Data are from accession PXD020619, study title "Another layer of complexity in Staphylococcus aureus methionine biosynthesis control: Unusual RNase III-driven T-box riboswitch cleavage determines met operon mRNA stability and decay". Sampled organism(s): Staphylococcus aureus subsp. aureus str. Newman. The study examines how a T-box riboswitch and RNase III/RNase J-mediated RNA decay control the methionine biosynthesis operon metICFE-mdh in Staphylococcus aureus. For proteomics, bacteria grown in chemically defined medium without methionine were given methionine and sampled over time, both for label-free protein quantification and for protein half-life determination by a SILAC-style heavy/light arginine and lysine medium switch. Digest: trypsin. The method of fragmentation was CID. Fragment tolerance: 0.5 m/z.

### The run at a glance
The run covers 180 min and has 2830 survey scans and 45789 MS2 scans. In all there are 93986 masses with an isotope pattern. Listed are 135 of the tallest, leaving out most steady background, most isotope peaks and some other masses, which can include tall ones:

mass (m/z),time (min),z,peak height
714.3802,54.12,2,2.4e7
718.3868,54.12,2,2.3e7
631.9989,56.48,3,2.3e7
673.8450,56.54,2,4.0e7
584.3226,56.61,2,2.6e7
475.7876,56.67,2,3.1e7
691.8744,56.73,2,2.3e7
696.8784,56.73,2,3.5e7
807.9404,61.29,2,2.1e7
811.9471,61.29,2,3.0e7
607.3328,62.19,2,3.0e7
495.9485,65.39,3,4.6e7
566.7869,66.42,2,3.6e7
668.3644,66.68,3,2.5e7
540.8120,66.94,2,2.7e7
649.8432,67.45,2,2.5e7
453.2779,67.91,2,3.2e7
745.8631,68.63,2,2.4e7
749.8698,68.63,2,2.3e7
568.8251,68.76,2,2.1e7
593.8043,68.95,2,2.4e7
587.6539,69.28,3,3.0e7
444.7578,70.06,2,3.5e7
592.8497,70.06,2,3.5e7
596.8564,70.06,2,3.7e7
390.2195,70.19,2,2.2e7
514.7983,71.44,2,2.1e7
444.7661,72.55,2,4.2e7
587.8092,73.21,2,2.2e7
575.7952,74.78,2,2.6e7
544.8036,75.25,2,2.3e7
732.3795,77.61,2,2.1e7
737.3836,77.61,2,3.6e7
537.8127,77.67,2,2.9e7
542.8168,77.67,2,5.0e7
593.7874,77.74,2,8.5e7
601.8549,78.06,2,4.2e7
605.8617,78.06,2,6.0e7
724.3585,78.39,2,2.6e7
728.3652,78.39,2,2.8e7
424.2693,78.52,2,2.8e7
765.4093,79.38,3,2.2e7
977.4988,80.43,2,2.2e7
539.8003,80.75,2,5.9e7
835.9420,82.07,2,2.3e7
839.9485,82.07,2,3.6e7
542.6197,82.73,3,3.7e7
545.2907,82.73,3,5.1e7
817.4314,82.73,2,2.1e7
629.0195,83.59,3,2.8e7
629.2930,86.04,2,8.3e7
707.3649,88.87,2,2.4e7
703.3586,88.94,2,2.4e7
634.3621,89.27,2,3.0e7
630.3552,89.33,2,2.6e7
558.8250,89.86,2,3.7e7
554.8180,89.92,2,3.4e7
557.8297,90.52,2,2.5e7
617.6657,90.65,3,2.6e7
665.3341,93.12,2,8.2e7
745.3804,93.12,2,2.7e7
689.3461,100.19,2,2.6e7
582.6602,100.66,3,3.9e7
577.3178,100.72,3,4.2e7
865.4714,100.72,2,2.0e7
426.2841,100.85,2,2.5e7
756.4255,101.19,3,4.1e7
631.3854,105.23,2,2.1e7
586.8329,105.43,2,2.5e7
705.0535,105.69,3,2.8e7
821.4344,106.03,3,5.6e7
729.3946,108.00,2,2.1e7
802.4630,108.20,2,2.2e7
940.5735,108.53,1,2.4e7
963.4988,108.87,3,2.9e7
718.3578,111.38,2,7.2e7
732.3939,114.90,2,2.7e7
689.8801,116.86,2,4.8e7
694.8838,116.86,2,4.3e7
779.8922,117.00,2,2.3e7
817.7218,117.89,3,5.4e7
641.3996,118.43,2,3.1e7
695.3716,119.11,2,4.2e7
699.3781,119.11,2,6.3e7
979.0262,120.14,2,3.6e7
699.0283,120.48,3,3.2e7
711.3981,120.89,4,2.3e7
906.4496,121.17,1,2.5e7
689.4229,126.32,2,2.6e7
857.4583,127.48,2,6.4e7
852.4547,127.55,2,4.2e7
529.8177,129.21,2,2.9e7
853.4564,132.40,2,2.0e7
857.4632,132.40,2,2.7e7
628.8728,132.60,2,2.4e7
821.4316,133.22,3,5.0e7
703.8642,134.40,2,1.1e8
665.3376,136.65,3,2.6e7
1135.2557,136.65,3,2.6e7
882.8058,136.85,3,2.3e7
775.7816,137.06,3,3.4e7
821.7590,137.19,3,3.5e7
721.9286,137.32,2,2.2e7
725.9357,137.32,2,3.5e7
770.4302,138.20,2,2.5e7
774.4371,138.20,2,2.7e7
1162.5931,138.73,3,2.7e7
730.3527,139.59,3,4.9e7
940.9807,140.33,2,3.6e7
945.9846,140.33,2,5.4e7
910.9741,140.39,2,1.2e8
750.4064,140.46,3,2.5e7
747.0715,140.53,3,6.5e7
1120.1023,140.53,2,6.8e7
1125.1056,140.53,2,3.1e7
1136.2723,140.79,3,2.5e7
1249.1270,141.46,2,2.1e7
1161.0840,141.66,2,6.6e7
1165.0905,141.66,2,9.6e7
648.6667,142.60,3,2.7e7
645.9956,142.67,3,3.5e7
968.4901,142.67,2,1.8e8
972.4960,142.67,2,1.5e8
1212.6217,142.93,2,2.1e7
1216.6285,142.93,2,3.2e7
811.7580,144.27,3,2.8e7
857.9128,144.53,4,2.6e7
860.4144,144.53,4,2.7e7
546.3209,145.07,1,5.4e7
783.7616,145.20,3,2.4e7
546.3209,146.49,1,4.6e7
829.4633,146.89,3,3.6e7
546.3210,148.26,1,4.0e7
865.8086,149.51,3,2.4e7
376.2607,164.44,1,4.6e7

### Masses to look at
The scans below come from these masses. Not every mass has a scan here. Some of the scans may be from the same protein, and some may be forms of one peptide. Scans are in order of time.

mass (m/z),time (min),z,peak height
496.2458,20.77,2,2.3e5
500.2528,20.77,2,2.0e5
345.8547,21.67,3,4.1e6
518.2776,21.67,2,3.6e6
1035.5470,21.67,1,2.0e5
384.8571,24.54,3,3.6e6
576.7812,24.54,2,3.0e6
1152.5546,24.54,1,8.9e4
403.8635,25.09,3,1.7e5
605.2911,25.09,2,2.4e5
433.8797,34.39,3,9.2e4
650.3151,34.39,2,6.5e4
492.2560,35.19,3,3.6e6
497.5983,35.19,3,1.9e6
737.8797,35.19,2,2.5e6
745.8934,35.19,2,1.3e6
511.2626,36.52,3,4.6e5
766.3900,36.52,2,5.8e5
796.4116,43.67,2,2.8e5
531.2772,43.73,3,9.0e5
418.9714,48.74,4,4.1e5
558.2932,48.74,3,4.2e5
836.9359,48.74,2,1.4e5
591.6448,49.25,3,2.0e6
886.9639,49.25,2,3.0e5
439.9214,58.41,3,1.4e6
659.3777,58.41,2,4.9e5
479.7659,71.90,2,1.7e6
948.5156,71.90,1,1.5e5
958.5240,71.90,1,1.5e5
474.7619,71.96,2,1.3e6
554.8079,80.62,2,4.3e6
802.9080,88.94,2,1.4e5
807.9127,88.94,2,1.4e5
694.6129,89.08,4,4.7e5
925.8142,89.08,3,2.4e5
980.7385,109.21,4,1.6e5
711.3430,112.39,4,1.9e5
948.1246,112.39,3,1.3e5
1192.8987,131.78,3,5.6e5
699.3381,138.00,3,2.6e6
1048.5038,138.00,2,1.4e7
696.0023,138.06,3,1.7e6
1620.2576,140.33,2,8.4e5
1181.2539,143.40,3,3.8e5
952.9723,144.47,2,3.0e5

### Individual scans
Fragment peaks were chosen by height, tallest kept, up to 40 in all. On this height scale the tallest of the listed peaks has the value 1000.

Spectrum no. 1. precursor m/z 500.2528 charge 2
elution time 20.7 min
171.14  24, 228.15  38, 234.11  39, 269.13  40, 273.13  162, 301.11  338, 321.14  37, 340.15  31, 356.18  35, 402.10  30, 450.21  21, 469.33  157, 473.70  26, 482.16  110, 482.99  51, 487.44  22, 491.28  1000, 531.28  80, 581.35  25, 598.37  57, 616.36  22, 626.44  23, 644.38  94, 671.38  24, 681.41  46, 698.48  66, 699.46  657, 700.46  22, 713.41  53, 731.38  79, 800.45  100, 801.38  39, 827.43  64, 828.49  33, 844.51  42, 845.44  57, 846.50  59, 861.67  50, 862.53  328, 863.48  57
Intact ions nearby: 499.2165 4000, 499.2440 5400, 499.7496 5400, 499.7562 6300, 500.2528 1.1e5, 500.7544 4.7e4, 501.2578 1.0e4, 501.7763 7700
Plausible peptides:
1. HYTELSNK(+8) | 99%
Fragment ions: 269.13 [y(2)], 273.13 [a(2)], 301.11 [b(2)], 356.18 [y(3)], 402.10 [b(3)], 469.33 [y(4)], 491.28 [prec-H2O^2+], 531.28 [b(4)], 581.35 [y(5)-NH3], 598.37 [y(5)], 616.36 [a(5)], 626.44 [b(5)-H2O], 644.38 [b(5)], 681.41 [y(6)-H2O], 699.46 [y(6)], 700.46 [y(6) isotope], 713.41 [b(6)-H2O], 731.38 [b(6)], 827.43 [b(7)-H2O], 844.51 [y(7)-H2O], 862.53 [y(7)], 863.48 [y(7) isotope]

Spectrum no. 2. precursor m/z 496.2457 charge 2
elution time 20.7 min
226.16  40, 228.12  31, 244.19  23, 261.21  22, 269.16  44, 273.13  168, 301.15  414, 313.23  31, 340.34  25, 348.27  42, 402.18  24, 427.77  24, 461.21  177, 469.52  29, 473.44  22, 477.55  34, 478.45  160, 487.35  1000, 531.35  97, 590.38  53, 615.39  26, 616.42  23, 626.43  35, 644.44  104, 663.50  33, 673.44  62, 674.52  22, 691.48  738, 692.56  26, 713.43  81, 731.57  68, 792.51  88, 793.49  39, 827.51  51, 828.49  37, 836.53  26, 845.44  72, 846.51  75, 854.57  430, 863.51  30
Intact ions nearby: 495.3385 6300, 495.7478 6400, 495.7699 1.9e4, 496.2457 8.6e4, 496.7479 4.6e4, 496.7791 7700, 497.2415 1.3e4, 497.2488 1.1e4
Against scan 1, this peptide measures about 8.01 Da lighter. Shared peaks include scan 1's b(2), b(3), b(4), b(5) and b(6). Moved by the same mass: that scan's y(2) to 261.21, y(3) to 348.27, y(4) to 461.21, y(5) to 590.38, y(6) to 691.48.
Plausible peptides:
1. HYTELSNK | 99%
Fragment ions: 244.19 [y(2)-NH3], 261.21 [y(2)], 273.13 [a(2)], 301.15 [b(2)], 348.27 [y(3)], 402.18 [b(3)], 427.77 [y(7)^2+], 461.21 [y(4)], 487.35 [prec-H2O^2+], 531.35 [b(4)], 590.38 [y(5)], 626.43 [b(5)-H2O], 644.44 [b(5)], 673.44 [y(6)-H2O], 691.48 [y(6)], 692.56 [y(6) isotope], 713.43 [b(6)-H2O], 731.57 [b(6)], 827.51 [b(7)-H2O], 836.53 [y(7)-H2O], 845.44 [b(7)], 854.57 [y(7)]

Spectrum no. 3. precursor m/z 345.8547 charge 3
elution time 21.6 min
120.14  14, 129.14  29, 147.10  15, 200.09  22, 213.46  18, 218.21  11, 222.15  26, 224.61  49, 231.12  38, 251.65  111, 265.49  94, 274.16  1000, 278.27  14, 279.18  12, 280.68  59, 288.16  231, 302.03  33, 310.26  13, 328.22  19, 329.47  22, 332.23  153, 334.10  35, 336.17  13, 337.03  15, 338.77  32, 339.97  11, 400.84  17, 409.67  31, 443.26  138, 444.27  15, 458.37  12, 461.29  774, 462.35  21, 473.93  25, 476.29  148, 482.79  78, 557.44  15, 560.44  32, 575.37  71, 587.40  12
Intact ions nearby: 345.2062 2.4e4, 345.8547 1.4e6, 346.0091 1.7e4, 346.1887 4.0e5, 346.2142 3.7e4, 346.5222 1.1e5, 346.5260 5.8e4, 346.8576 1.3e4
Plausible peptides:
1. AKEFVENAK | 99%
Fragment ions: 129.14 [y(1)-H2O], 222.15 [y(4)-H2O^2+], 231.12 [y(4)^2+], 280.68 [y(5)^2+], 288.16 [b(5)^2+], 332.23 [y(3)], 443.26 [y(4)-H2O], 444.27 [y(4)-H2O isotope], 461.29 [y(4)], 462.35 [y(4) isotope], 473.93 [y(8)-H2O^2+], 476.29 [b(4)], 482.79 [y(8)^2+], 560.44 [y(5)], 575.37 [b(5)]

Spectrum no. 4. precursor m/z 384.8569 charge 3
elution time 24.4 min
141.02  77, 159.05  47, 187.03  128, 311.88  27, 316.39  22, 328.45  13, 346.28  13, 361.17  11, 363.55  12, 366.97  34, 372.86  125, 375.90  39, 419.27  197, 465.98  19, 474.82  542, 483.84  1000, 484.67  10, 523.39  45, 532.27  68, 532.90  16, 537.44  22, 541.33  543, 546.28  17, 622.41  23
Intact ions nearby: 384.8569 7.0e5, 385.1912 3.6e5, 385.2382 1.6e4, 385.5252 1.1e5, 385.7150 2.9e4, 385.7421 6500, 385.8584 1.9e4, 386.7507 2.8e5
Plausible peptides:
1. ADESKFEQAK | 99%
Fragment ions: 159.05 [a(2)], 187.03 [b(2)], 311.88 [y(5)^2+], 316.39 [b(3)], 366.97 [y(6)-H2O^2+], 375.90 [y(6)^2+], 419.27 [y(7)^2+], 474.82 [y(8)-H2O^2+], 483.84 [y(8)^2+], 532.27 [y(9)-H2O^2+], 541.33 [y(9)^2+], 622.41 [y(5)]

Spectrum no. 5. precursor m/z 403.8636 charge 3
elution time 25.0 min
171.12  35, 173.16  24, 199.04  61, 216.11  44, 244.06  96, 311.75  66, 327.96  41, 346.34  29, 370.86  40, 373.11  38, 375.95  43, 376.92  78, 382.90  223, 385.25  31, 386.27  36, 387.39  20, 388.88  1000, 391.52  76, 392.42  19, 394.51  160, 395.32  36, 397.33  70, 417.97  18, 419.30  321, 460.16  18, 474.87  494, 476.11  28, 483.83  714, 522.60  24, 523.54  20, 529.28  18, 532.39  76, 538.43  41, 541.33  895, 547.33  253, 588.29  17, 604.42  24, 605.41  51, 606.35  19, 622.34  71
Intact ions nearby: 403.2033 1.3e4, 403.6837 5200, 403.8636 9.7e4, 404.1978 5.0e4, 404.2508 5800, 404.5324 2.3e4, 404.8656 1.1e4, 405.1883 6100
Against scan 4, this peptide measures about 57.02 Da heavier. Shared peaks include that scan's y(5), y(5)^2+, y(7)^2+, y(8)^2+ and y(9)^2+. Shifted by that mass: that scan's b(2) to 244.06, b(3) to 373.11.
Plausible peptides:
1. (cam)-ADESKFEQAK | 85%
Fragment ions: 216.11 [a(2)], 244.06 [b(2)], 311.75 [y(5)^2+], 373.11 [b(3)], 419.30 [y(7)^2+], 460.16 [b(4)], 474.87 [y(8)-H2O^2+ or y(4)], 483.83 [y(8)^2+], 541.33 [y(9)^2+], 588.29 [b(5)], 622.34 [y(5)]

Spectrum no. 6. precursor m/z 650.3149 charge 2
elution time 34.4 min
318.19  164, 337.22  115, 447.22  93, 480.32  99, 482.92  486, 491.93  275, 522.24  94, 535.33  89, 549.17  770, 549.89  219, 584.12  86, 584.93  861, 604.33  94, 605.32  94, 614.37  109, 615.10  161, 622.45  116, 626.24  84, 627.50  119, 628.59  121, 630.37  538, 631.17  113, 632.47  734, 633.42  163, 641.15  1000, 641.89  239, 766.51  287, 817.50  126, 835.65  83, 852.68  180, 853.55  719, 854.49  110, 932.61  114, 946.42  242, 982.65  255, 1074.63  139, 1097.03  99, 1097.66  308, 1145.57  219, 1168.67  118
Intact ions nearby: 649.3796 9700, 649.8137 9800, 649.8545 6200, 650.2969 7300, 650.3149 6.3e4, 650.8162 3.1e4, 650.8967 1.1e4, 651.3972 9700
Plausible peptides:
1. MADESK(+8)FEQAK(+8) | 99%
Fragment ions: 318.19 [b(3)], 337.22 [y(3)-NH3], 447.22 [b(4)], 482.92 [y(8)-H2O^2+], 491.93 [y(8)^2+], 549.17 [y(9)^2+], 584.93 [y(10)^2+], 630.37 [y(5)], 631.17 [y(5) isotope], 641.15 [prec-H2O^2+], 766.51 [y(6)], 817.50 [b(7)], 853.55 [y(7)], 854.49 [y(7) isotope], 946.42 [b(8)], 982.65 [y(8)], 1074.63 [b(9)], 1097.66 [y(9)], 1145.57 [b(10)], 1168.67 [y(10)]

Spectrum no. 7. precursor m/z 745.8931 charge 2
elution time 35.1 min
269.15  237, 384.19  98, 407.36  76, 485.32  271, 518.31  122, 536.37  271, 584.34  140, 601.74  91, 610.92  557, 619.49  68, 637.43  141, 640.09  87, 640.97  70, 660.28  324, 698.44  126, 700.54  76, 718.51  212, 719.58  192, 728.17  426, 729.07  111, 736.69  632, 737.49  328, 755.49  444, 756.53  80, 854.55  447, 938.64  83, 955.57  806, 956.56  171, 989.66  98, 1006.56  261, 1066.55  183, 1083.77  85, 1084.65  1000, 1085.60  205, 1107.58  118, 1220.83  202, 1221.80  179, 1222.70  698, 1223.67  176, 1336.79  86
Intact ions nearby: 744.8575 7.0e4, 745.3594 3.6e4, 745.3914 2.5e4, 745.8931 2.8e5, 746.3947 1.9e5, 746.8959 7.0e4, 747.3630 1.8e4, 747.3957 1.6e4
Plausible peptides:
1. GNVK(+8)ETVGNVTDNK(+8) | 99%
Fragment ions: 269.15 [y(2)], 384.19 [y(3)], 407.36 [b(4)], 485.32 [y(4)], 518.31 [b(5)-H2O], 536.37 [b(5)], 584.34 [y(5)], 610.92 [y(11)^2+], 619.49 [b(6)-H2O], 637.43 [b(6)], 698.44 [y(6)], 718.51 [b(7)-H2O], 736.69 [prec-H2O^2+], 755.49 [y(7)], 756.53 [y(7) isotope], 854.55 [y(8)], 938.64 [y(9)-NH3], 955.57 [y(9)], 956.56 [y(9) isotope], 989.66 [b(10)-NH3], 1006.56 [b(10)], 1066.55 [y(10)-H2O], 1084.65 [y(10)], 1085.60 [y(10) isotope], 1107.58 [b(11)], 1220.83 [y(11)], 1221.80 [y(11) isotope], 1222.70 [b(12)], 1223.67 [b(12) isotope], 1336.79 [b(13)]

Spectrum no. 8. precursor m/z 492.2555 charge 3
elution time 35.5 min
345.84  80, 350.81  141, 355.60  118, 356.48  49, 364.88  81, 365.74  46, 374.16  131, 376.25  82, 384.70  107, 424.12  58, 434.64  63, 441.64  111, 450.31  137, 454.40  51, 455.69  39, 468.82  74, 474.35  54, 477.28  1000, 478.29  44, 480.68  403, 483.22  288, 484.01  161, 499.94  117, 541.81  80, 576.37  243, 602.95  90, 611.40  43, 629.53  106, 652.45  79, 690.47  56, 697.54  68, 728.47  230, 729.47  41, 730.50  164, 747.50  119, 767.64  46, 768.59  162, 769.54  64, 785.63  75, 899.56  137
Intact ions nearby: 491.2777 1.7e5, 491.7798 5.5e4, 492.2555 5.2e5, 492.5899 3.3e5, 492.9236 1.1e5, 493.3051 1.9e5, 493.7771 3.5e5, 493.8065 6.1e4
Plausible peptides:
1. GNVKETVGNVTDNK | 99%
Fragment ions: 345.84 [y(6)^2+], 364.88 [b(7)^2+], 374.16 [y(7)^2+], 376.25 [y(3)], 450.31 [b(9)^2+], 474.35 [y(9)^2+], 477.28 [y(4)], 478.29 [y(4) isotope], 499.94 [b(10)^2+], 576.37 [y(5)], 602.95 [y(11)^2+], 611.40 [b(6)-H2O], 629.53 [b(6)], 652.45 [y(12)^2+], 690.47 [y(6)], 728.47 [b(7)], 747.50 [y(7)], 785.63 [b(8)], 899.56 [b(9)]

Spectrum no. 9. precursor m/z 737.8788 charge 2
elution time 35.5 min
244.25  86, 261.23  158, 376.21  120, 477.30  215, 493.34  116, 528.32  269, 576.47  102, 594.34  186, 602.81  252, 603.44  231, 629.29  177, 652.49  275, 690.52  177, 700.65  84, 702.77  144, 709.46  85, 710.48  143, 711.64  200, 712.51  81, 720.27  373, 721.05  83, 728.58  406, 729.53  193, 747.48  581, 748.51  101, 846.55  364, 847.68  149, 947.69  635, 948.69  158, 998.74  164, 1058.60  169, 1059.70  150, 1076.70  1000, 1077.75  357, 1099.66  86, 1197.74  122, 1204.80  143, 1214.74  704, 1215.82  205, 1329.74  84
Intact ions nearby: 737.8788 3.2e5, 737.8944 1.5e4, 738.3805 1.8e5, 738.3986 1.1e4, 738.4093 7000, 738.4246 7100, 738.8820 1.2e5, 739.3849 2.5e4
The same neutral mass as scan 8, in a different charge state and at about the same time. The peaks in common include scan 8's b(7), y(3), y(4), y(5), y(6), y(7), y(11)^2+ and y(12)^2+.
Plausible peptides:
1. GNVKETVGNVTDNK | 99%
Fragment ions: 244.25 [y(2)-NH3], 261.23 [y(2)], 376.21 [y(3)], 477.30 [y(4)], 528.32 [b(5)], 576.47 [y(5)], 602.81 [y(11)^2+], 629.29 [b(6)], 652.49 [y(12)^2+], 690.52 [y(6)], 700.65 [y(13)-H2O^2+ or a(7)], 709.46 [y(13)^2+], 710.48 [b(7)-H2O], 728.58 [b(7)], 729.53 [b(7) isotope], 747.48 [y(7)], 748.51 [y(7) isotope], 846.55 [y(8)], 847.68 [y(8) isotope], 947.69 [y(9)], 948.69 [y(9) isotope], 998.74 [b(10)], 1058.60 [y(10)-H2O], 1076.70 [y(10)], 1077.75 [y(10) isotope], 1099.66 [b(11)], 1197.74 [b(12)-NH3], 1204.80 [y(11)], 1214.74 [b(12)], 1215.82 [b(12) isotope]

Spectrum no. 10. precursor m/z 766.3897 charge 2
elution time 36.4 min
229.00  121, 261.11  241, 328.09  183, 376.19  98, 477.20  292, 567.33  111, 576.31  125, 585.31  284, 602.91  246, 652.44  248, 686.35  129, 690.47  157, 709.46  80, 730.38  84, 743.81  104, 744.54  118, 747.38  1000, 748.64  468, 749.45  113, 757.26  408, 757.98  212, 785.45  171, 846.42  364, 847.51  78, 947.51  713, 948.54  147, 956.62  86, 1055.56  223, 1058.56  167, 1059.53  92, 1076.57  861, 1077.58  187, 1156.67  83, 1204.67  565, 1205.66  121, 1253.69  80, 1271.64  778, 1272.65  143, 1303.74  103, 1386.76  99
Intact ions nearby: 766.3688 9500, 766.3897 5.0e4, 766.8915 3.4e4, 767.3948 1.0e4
Against scan 8, the neutral mass is about 57.02 Da heavier. Recurring here: that scan's y(3), y(4), y(5), y(6), y(7), y(11)^2+ and y(12)^2+. Shifted by that mass: scan 8's b(6) to 686.35, b(7) to 785.45, b(9) to 956.62.
Plausible peptides:
1. (cam)-GNVKETVGNVTDNK | 90%
Fragment ions: 229.00 [b(2)], 261.11 [y(2)], 328.09 [b(3)], 376.19 [y(3)], 477.20 [y(4)], 567.33 [b(5)-H2O], 576.31 [y(5)], 585.31 [b(5)], 602.91 [y(11)^2+], 652.44 [y(12)^2+], 686.35 [b(6)], 690.47 [y(6)], 709.46 [y(13)^2+], 730.38 [y(7)-NH3], 747.38 [y(7)], 757.26 [prec-H2O^2+], 785.45 [b(7)], 846.42 [y(8)], 847.51 [y(8) isotope], 947.51 [y(9)], 948.54 [y(9) isotope], 956.62 [b(9)], 1055.56 [b(10)], 1058.56 [y(10)-H2O], 1076.57 [y(10)], 1077.58 [y(10) isotope], 1156.67 [b(11)], 1204.67 [y(11)], 1205.66 [y(11) isotope], 1253.69 [b(12)-H2O], 1271.64 [b(12)], 1272.65 [b(12) isotope], 1303.74 [y(12)]

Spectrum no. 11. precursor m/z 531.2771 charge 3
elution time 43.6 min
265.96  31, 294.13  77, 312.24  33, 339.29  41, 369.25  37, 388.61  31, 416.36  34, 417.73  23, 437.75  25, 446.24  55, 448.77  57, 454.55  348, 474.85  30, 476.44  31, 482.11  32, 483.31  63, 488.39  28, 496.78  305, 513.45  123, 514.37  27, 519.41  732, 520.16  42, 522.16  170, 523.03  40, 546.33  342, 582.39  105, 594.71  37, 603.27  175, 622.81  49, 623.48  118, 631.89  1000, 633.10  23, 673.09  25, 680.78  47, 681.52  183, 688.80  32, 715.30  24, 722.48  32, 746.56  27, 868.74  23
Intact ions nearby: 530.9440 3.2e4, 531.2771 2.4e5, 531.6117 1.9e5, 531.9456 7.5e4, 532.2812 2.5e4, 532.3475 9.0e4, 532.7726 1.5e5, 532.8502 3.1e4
Plausible peptides:
1. ETVGNVTDNK(+8)ELEK(+8) | 99%
Fragment ions: 312.24 [b(3)-H2O], 369.25 [b(4)-H2O], 446.24 [y(7)^2+], 454.55 [y(12)^3+], 483.31 [b(5)-H2O], 496.78 [y(8)^2+], 546.33 [y(9)^2+], 582.39 [b(6)-H2O], 603.27 [y(10)^2+], 631.89 [y(11)^2+], 681.52 [y(12)^2+]

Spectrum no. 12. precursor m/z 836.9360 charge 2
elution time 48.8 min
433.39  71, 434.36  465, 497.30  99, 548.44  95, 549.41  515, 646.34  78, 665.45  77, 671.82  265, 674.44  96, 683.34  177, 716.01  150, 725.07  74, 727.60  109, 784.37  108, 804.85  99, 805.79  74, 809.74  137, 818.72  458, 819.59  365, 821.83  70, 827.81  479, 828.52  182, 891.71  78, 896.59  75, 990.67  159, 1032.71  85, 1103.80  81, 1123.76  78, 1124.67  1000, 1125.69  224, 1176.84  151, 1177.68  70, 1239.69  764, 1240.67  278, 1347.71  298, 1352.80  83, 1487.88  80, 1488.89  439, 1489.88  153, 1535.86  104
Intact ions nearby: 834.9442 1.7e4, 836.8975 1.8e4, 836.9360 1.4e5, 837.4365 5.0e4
Plausible peptides:
1. SNER(+10)GEVNIDDLK(+8)R(+10) | 99%
Fragment ions: 434.36 [y(3)], 497.30 [b(4)], 549.41 [y(4)], 646.34 [y(5)-H2O], 665.45 [b(6)-H2O], 683.34 [b(6)], 727.60 [y(12)-H2O^2+], 827.81 [prec-H2O^2+], 891.71 [y(7)], 896.59 [b(8)], 990.67 [y(8)], 1124.67 [b(10)], 1125.69 [b(10) isotope], 1176.84 [y(10)], 1177.68 [y(10) isotope], 1239.69 [b(11)], 1240.67 [b(11) isotope], 1352.80 [b(12)], 1488.89 [b(13)], 1489.88 [b(13) isotope]

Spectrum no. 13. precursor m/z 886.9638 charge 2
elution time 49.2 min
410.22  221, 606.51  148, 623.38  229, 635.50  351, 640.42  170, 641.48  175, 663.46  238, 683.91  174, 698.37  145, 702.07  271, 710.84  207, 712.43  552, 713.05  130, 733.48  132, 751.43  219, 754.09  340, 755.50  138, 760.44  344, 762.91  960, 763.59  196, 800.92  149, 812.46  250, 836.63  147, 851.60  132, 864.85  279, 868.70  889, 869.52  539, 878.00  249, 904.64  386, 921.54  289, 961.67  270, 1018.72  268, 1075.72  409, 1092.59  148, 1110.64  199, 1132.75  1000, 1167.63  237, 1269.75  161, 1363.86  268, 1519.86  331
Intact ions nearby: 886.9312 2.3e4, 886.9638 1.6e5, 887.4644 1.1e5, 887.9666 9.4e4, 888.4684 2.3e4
Plausible peptides:
1. TFTGPHGGGGPGSGPVGVVK(+8) | 99%
Fragment ions: 606.51 [y(6)], 623.38 [b(6)-H2O], 635.50 [y(15)^2+], 641.48 [b(6)], 663.46 [y(7)], 683.91 [y(16)^2+], 698.37 [b(7)], 712.43 [y(17)^2+], 733.48 [y(8)-NH3], 754.09 [y(18)-H2O^2+], 755.50 [b(8)], 760.44 [b(18)^2+], 762.91 [y(18)^2+], 812.46 [b(9)], 836.63 [y(19)^2+], 878.00 [prec-H2O^2+], 904.64 [y(10)], 961.67 [y(11)], 1018.72 [y(12)], 1075.72 [y(13)], 1092.59 [b(13)-H2O], 1110.64 [b(13)], 1132.75 [y(14)], 1167.63 [b(14)], 1269.75 [y(15)], 1363.86 [b(16)], 1519.86 [b(18)]

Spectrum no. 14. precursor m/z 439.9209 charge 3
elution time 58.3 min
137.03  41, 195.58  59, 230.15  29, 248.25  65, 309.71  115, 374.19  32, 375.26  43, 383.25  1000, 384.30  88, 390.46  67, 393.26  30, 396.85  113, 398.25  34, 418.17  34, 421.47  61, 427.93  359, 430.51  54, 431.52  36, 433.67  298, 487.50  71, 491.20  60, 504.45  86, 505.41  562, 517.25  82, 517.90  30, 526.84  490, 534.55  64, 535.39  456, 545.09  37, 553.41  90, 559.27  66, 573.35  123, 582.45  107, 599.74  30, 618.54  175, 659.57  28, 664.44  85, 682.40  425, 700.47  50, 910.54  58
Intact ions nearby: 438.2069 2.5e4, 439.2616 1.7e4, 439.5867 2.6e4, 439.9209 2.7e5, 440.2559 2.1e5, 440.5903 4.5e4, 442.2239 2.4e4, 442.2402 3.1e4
Plausible peptides:
1. EK(+8)ATDFIDK(+8)VK(+8) | 99%
Fragment ions: 248.25 [b(2)-H2O], 309.71 [y(5)^2+], 383.25 [y(6)^2+], 390.46 [y(3)], 421.47 [b(4)-NH3], 487.50 [y(4)-H2O], 505.41 [y(4)], 517.90 [y(9)-H2O^2+], 526.84 [y(9)^2+], 535.39 [b(5)-H2O], 553.41 [b(5)], 573.35 [b(10)-H2O^2+], 582.45 [b(10)^2+], 618.54 [y(5)], 682.40 [b(6)-H2O], 700.47 [b(6)], 910.54 [b(8)-H2O]

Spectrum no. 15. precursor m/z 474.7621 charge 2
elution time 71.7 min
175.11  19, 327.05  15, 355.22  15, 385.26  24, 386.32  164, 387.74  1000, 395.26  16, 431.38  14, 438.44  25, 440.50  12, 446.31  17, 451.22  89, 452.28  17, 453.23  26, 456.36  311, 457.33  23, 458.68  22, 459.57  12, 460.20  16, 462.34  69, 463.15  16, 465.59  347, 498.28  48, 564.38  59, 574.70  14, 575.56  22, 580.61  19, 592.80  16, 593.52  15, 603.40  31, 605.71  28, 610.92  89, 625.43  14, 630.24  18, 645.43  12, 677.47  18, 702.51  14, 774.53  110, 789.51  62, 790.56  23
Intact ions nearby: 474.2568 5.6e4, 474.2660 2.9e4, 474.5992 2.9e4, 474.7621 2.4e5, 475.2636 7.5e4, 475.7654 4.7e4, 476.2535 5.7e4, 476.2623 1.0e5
Plausible peptides:
1. SSPLIFER | 99%
Fragment ions: 385.26 [b(4)], 387.74 [y(6)^2+], 451.22 [y(3)], 452.28 [y(3) isotope], 465.59 [prec-H2O^2+], 498.28 [b(5)], 564.38 [y(4)], 645.43 [b(6)], 774.53 [y(6)]

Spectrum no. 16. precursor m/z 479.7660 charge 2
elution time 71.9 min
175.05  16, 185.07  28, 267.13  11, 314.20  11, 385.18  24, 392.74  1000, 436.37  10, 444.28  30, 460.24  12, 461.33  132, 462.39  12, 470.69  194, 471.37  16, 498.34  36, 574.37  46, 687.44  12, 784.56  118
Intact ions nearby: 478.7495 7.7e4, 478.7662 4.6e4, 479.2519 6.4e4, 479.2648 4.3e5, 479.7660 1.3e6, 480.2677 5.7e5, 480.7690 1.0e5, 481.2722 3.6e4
Against scan 15, the neutral mass is about 10.01 Da heavier. Shared peaks include scan 15's b(4) and b(5). Shifted by that mass, divided by the ion's charge: that scan's y(3) to 461.33, y(4) to 574.37, y(6) to 784.56, y(6)^2+ to 392.74.
Plausible peptides:
1. SSPLIFER(+10) | 99%
Fragment ions: 185.07 [y(1)], 314.20 [y(2)], 385.18 [b(4)], 392.74 [y(6)^2+], 444.28 [y(3)-NH3], 461.33 [y(3)], 462.39 [y(3) isotope], 470.69 [prec-H2O^2+], 498.34 [b(5)], 574.37 [y(4)], 784.56 [y(6)]

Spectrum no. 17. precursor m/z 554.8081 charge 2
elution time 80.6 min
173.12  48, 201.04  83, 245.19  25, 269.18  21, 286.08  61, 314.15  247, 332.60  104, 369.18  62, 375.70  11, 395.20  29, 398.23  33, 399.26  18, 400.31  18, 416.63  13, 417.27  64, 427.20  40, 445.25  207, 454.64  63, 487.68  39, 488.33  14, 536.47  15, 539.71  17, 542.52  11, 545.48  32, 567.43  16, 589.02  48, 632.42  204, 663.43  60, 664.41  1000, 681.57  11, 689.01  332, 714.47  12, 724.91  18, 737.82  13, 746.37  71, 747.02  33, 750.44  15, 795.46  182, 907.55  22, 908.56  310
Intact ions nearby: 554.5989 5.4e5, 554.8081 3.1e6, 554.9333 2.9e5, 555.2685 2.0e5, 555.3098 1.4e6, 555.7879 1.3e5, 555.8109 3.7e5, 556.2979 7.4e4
Plausible peptides:
1. TVLMPGDPLR(+10) | 99%
Fragment ions: 173.12 [a(2)], 201.04 [b(2)], 286.08 [a(3)], 314.15 [b(3)], 332.60 [y(6)^2+], 395.20 [y(3)], 398.23 [y(7)^2+], 417.27 [a(4)], 427.20 [b(4)-H2O], 445.25 [b(4)], 664.41 [y(6)], 795.46 [y(7)], 908.56 [y(8)]

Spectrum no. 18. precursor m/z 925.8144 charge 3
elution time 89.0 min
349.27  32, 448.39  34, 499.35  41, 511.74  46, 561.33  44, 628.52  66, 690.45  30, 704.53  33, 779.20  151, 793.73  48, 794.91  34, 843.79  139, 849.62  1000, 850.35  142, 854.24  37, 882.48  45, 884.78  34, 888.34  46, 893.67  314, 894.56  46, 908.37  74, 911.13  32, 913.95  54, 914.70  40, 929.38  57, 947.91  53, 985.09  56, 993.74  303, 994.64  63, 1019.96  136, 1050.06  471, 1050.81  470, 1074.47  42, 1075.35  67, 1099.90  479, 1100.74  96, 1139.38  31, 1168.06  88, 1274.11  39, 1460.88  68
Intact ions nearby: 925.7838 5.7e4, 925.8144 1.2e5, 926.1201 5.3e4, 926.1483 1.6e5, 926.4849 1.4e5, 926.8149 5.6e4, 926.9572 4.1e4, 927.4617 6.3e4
Plausible peptides:
1. NDPDK(+8)VLEAPHTTVIDR(+10)LDEATAAR(+10) | 90%
Fragment ions: 499.35 [y(5)], 511.74 [y(9)^2+], 561.33 [b(5)-NH3], 628.52 [y(6)], 779.20 [y(21)^3+], 843.79 [y(23)-H2O^3+ or y(23)-NH3^3+], 849.62 [y(23)^3+], 893.67 [y(16)^2+], 929.38 [y(17)^2+], 993.74 [y(18)^2+], 1050.06 [y(19)^2+], 1074.47 [b(19)^2+], 1099.90 [y(20)^2+], 1139.38 [b(20)^2+], 1168.06 [y(21)^2+]

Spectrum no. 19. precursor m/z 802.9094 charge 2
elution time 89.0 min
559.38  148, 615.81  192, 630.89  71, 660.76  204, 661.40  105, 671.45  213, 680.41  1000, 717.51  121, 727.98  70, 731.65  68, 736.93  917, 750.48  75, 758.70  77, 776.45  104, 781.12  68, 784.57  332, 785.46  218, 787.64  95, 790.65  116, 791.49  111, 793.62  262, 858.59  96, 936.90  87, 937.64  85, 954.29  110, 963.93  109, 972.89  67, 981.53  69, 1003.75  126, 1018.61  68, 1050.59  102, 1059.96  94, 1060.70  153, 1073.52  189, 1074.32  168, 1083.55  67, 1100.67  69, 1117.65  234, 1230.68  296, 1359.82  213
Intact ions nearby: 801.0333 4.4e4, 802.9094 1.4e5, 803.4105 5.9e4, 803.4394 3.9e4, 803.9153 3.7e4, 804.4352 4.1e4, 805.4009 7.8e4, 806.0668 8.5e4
Plausible peptides:
1. QLRPYEAC(cam)VIELN | 99%
Fragment ions: 559.38 [b(9)^2+], 680.41 [b(11)^2+], 736.93 [b(12)^2+], 787.64 [b(6)], 858.59 [b(7)], 1018.61 [b(8)], 1100.67 [b(9)-NH3], 1117.65 [b(9)], 1230.68 [b(10)], 1359.82 [b(11)]

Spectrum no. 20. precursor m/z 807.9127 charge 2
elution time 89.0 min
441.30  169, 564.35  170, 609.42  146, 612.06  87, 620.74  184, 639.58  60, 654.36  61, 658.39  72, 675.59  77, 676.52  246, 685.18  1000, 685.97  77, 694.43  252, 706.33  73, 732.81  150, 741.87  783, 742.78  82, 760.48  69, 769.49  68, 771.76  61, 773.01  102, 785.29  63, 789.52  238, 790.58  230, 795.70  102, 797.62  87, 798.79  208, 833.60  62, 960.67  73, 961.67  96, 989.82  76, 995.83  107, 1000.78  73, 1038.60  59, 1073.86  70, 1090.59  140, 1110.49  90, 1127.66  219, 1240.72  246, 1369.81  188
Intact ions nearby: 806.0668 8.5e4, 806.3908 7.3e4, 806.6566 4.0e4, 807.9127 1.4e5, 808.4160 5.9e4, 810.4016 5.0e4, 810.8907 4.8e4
Compared with scan 19, the neutral mass is about 10.01 Da heavier. Moved by the same mass, divided by the ion's charge: that scan's b(6) to 797.62, b(9) to 1127.66, b(9)^2+ to 564.35, b(10) to 1240.72, b(11) to 1369.81.
Plausible peptides:
1. QLR(+10)PYEAC(cam)VIELN | 99%
Fragment ions: 564.35 [b(9)^2+], 685.18 [b(11)^2+], 741.87 [b(12)^2+], 769.49 [a(6)], 797.62 [b(6)], 1110.49 [y(9)], 1127.66 [b(9)], 1240.72 [b(10)], 1369.81 [b(11)]

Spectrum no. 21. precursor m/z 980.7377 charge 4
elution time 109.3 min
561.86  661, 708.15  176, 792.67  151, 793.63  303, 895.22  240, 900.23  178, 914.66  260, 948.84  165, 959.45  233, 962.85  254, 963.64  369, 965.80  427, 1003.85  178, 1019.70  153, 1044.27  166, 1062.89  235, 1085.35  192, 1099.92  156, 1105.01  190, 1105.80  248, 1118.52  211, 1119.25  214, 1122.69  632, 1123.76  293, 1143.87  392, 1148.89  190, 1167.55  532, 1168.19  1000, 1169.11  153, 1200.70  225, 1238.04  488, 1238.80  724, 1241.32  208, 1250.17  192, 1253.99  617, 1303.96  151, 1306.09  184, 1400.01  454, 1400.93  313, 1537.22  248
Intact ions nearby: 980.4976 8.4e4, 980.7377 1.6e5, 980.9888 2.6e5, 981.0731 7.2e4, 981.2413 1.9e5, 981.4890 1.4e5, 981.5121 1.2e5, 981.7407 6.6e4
Plausible peptides:
1. AK(+8)NVADQIGATTHVGNVLSSDTFYNADPTFNDAWK(+8)K(+8) | 90%
Fragment ions: 561.86 [y(9)^2+], 708.15 [b(14)^2+], 793.63 [b(16)^2+ or y(13)^2+], 895.22 [b(26)^3+], 948.84 [y(25)^3+], 959.45 [b(10)-NH3], 965.80 [b(28)^3+], 1044.27 [b(21)^2+], 1062.89 [y(29)^3+], 1118.52 [y(19)^2+], 1122.69 [y(9)], 1123.76 [y(9) isotope], 1143.87 [y(31)^3+], 1148.89 [b(33)^3+], 1168.19 [y(20)^2+ or b(23)^2+], 1253.99 [y(22)^2+], 1400.01 [b(27)^2+], 1537.22 [y(28)^2+]

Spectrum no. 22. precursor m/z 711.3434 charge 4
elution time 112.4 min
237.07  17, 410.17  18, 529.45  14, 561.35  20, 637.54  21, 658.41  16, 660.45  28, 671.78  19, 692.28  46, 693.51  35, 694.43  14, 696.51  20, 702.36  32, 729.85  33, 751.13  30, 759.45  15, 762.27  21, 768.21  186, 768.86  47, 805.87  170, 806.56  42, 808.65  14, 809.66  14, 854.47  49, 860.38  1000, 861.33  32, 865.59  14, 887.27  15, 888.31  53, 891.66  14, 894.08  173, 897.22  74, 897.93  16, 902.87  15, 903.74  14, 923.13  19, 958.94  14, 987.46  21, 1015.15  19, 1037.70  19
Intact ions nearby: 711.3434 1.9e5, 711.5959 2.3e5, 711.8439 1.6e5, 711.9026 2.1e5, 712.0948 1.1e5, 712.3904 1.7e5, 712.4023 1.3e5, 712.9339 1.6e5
Plausible peptides:
1. YTYIDITKDNDNLTDHDLQFIER | 99%
Fragment ions: 637.54 [y(10)^2+], 692.28 [y(5)], 729.85 [y(18)^3+], 751.13 [y(12)^2+], 768.21 [y(19)^3+], 805.87 [y(20)^3+], 860.38 [y(21)^3+], 987.46 [y(16)^2+]

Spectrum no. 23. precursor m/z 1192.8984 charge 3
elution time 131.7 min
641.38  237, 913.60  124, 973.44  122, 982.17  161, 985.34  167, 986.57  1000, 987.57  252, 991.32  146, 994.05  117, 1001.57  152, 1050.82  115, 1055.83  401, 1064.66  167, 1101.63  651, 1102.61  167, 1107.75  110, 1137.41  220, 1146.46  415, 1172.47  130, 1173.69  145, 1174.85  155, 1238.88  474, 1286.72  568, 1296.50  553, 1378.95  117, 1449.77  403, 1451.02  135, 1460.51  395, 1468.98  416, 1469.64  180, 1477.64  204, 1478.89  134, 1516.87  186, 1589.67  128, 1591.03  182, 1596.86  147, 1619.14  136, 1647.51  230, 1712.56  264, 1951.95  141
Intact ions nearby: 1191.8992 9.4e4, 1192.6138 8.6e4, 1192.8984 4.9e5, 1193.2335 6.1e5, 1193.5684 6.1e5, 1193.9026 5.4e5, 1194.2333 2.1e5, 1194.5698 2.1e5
Plausible peptides:
1. NVADQIGATTHVGNVLSSDTFYNADPTFNDAWK(+8) | 90%
Fragment ions: 641.38 [y(5) or b(6)], 982.17 [b(20)-H2O^2+], 986.57 [y(8)], 987.57 [y(8) isotope], 991.32 [b(20)^2+], 994.05 [y(17)^2+], 1050.82 [y(18)^2+], 1055.83 [b(21)-H2O^2+], 1064.66 [b(21)^2+], 1101.63 [y(9)], 1102.61 [y(9) isotope], 1137.41 [b(22)-H2O^2+], 1146.46 [b(22)^2+], 1238.88 [b(24)^2+], 1286.72 [y(11)], 1296.50 [b(25)^2+], 1449.77 [y(12)], 1468.98 [y(27)^2+ or b(28)^2+], 1589.67 [y(29)^2+], 1591.03 [b(16)], 1596.86 [y(13)], 1619.14 [b(31)^2+]

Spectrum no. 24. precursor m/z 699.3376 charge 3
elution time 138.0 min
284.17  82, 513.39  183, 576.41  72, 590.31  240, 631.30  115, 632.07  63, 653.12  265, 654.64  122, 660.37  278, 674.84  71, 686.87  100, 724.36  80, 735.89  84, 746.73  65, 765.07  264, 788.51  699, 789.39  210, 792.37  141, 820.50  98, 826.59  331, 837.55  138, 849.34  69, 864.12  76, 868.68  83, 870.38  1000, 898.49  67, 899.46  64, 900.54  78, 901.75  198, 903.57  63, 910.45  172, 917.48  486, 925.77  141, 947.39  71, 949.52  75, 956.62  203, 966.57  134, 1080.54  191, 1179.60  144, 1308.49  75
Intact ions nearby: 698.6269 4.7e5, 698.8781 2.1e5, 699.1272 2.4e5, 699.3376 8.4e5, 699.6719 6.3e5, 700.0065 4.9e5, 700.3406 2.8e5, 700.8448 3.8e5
Plausible peptides:
1. YIADNFLENVEQFNDVR(+10) | 99%
Fragment ions: 284.17 [y(2)], 513.39 [y(4)], 590.31 [b(10)^2+], 660.37 [y(5)], 686.87 [y(11)^2+], 724.36 [b(6)], 788.51 [y(6)], 789.39 [y(6) isotope], 792.37 [b(13)^2+], 820.50 [b(7)-NH3], 837.55 [b(7)], 849.34 [b(14)^2+], 900.54 [y(7)-NH3], 910.45 [y(15)^2+], 917.48 [y(7)], 947.39 [b(16)-H2O^2+], 949.52 [b(8)-NH3], 956.62 [b(16)^2+], 966.57 [b(8)], 1080.54 [b(9)], 1179.60 [b(10)]

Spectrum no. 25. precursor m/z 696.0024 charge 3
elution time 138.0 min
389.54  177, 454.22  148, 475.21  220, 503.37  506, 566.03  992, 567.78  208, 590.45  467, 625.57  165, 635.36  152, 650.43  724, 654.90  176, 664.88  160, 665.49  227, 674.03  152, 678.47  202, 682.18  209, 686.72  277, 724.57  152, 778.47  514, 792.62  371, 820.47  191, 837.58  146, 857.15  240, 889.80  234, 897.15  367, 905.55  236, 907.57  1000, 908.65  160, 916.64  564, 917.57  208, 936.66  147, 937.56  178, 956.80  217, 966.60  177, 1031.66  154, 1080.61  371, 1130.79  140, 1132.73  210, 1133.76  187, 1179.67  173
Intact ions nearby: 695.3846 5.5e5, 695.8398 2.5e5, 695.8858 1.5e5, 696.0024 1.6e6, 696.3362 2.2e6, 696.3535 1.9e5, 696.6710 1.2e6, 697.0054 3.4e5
Relative to scan 24, the neutral mass is about 10.01 Da lighter. Shared peaks include that scan's b(6), b(7), b(8), b(9), b(10), b(10)^2+, b(13)^2+ and b(16)^2+. Moved by the same mass, divided by the ion's charge: that scan's y(4) to 503.37, y(5) to 650.43, y(6) to 778.47, y(7) to 907.57, y(11)^2+ to 682.18.
Plausible peptides:
1. YIADNFLENVEQFNDVR | 99%
Fragment ions: 503.37 [y(4)], 590.45 [b(10)^2+], 625.57 [y(10)^2+], 650.43 [y(5)], 654.90 [b(11)^2+], 682.18 [y(11)^2+], 724.57 [b(6)], 778.47 [y(6)], 792.62 [b(13)^2+], 820.47 [b(7)-NH3], 837.58 [b(7)], 905.55 [y(15)^2+], 907.57 [y(7)], 908.65 [y(7) isotope], 956.80 [b(16)^2+], 966.60 [b(8)], 1080.61 [b(9)], 1179.67 [b(10)]

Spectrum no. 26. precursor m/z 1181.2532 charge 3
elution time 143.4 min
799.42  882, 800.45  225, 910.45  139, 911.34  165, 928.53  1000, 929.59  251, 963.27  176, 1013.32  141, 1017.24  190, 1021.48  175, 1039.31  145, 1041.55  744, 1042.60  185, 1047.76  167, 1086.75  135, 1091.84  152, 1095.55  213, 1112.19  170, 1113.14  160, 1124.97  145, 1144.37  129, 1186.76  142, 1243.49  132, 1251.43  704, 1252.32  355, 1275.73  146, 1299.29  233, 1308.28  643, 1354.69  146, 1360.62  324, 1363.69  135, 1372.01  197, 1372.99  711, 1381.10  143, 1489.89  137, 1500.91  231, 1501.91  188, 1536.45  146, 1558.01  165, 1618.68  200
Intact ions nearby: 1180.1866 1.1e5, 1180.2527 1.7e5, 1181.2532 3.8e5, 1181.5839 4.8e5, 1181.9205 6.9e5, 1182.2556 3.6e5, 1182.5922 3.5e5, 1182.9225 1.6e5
Plausible peptides:
1. LLDFGVHPPTIYFPLNVEEGMMIEPTETESK(+8) | 90%
Fragment ions: 799.42 [y(7)], 800.45 [y(7) isotope], 910.45 [y(8)-H2O], 928.53 [y(8)], 929.59 [y(8) isotope], 1021.48 [y(18)^2+], 1041.55 [y(9)], 1042.60 [y(9) isotope], 1091.84 [b(19)^2+], 1251.43 [b(22)^2+], 1360.62 [y(12)], 1381.10 [y(24)^2+], 1500.91 [b(13)], 1501.91 [b(13) isotope], 1618.68 [y(14)]

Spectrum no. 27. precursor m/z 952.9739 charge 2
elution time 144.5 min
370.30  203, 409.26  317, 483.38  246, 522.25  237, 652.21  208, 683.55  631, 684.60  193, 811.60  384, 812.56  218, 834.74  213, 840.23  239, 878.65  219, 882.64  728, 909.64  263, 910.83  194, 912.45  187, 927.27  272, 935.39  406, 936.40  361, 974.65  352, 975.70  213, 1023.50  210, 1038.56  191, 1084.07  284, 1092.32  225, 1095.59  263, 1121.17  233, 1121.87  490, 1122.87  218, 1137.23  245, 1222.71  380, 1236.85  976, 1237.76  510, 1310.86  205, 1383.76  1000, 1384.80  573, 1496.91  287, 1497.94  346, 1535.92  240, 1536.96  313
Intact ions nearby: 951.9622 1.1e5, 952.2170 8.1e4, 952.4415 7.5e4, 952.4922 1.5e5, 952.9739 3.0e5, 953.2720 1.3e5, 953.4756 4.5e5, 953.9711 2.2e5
Plausible peptides:
1. MNYLFDFYQSLLTNK(+8) | 99%
Fragment ions: 370.30 [y(3)], 409.26 [b(3)], 483.38 [y(4)], 522.25 [b(4)], 683.55 [y(6)], 684.60 [y(6) isotope], 811.60 [y(7)], 812.56 [y(7) isotope], 878.65 [y(14)-H2O^2+], 974.65 [y(8)], 975.70 [y(8) isotope], 1121.87 [y(9)], 1122.87 [y(9) isotope], 1222.71 [b(9)], 1236.85 [y(10)], 1237.76 [y(10) isotope], 1383.76 [y(11)], 1384.80 [y(11) isotope], 1496.91 [y(12)], 1535.92 [b(12)]

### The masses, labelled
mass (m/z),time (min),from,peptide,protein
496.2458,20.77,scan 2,HYTELSNK,gcvPB
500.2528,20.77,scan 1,HYTELSNK(+8),gcvPB
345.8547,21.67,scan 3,AKEFVENAK,SAV0840
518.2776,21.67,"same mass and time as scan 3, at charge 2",AKEFVENAK,SAV0840
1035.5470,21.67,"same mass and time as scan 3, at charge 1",AKEFVENAK,SAV0840
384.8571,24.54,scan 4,ADESKFEQAK,SAV0840
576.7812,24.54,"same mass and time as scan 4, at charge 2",ADESKFEQAK,SAV0840
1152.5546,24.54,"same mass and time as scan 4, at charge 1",ADESKFEQAK,SAV0840
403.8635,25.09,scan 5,(cam)-ADESKFEQAK,SAV0840
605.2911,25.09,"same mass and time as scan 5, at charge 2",(cam)-ADESKFEQAK,SAV0840
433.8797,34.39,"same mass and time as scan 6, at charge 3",MADESK(+8)FEQAK(+8),SAV0840
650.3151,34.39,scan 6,MADESK(+8)FEQAK(+8),SAV0840
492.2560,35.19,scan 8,GNVKETVGNVTDNK,SAV0840 (or a close relative)
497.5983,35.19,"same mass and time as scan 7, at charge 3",GNVK(+8)ETVGNVTDNK(+8),SAV0840 (or a close relative)
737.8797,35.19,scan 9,GNVKETVGNVTDNK,SAV0840 (or a close relative)
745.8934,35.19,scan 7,GNVK(+8)ETVGNVTDNK(+8),SAV0840 (or a close relative)
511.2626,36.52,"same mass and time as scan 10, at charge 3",(cam)-GNVKETVGNVTDNK,SAV0840 (or a close relative)
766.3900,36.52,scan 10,(cam)-GNVKETVGNVTDNK,SAV0840 (or a close relative)
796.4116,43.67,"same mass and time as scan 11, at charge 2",ETVGNVTDNK(+8)ELEK(+8),a variant or close relative of SAV0840
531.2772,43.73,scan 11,ETVGNVTDNK(+8)ELEK(+8),a variant or close relative of SAV0840
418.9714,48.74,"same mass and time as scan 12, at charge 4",SNER(+10)GEVNIDDLK(+8)R(+10),gcvPB
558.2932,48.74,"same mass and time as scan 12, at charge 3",SNER(+10)GEVNIDDLK(+8)R(+10),gcvPB
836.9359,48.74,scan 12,SNER(+10)GEVNIDDLK(+8)R(+10),gcvPB
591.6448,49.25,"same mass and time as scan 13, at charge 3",TFTGPHGGGGPGSGPVGVVK(+8),gcvPB
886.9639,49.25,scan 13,TFTGPHGGGGPGSGPVGVVK(+8),gcvPB
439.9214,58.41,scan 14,EK(+8)ATDFIDK(+8)VK(+8),SAV0840
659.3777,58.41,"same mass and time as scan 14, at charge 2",EK(+8)ATDFIDK(+8)VK(+8),SAV0840
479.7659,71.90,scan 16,SSPLIFER(+10),gcvPB
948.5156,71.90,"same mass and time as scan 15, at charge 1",SSPLIFER,gcvPB
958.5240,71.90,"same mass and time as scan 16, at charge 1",SSPLIFER(+10),gcvPB
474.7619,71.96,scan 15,SSPLIFER,gcvPB
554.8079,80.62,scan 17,TVLMPGDPLR(+10),deoD
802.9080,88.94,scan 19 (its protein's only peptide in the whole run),QLRPYEAC(cam)VIELN,malA (rests on one peptide)
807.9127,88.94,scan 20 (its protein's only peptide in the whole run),QLR(+10)PYEAC(cam)VIELN,malA (rests on one peptide)
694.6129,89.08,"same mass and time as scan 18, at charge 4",NDPDK(+8)VLEAPHTTVIDR(+10)LDEATAAR(+10),gcvPB
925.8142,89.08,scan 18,NDPDK(+8)VLEAPHTTVIDR(+10)LDEATAAR(+10),gcvPB
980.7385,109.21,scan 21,AK(+8)NVADQIGATTHVGNVLSSDTFYNADPTFNDAWK(+8)K(+8),deoD
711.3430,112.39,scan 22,YTYIDITKDNDNLTDHDLQFIER,Disulfide oxidoreductase (A0A0H3KBR1)
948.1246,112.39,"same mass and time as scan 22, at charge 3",YTYIDITKDNDNLTDHDLQFIER,Disulfide oxidoreductase (A0A0H3KBR1)
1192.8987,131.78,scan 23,NVADQIGATTHVGNVLSSDTFYNADPTFNDAWK(+8),deoD
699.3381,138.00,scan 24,YIADNFLENVEQFNDVR(+10),deoD
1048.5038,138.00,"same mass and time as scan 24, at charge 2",YIADNFLENVEQFNDVR(+10),deoD
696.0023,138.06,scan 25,YIADNFLENVEQFNDVR,deoD
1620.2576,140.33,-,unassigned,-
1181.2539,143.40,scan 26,LLDFGVHPPTIYFPLNVEEGMMIEPTETESK(+8),gcvPB
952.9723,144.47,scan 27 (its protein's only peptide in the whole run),MNYLFDFYQSLLTNK(+8),NWMN_1146 (rests on one peptide)

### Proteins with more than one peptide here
- Scans 1, 2, 12, 13, 15, 16, 18 and 26: 6 peptides of Probable glycine dehydrogenase (decarboxylating) subunit 2 (gcvPB, A6QH79). These scans cover residues 5-12, 59-66, 192-205, 274-293, 404-434 and 453-477 of its 490 residues.
- Scans 3, 4, 5, 6, 7, 8, 9, 10, 11 and 14: 6 peptides of UPF0337 protein SAV0840 (SAV0840, Q99VG5) or of its close relatives.
- Scans 17, 21, 23, 24 and 25: 4 peptides of Purine nucleoside phosphorylase DeoD-type (deoD, A0A0H3K9T7). These scans cover residues 18-27, 30-46 and 140-175 of its 236 residues.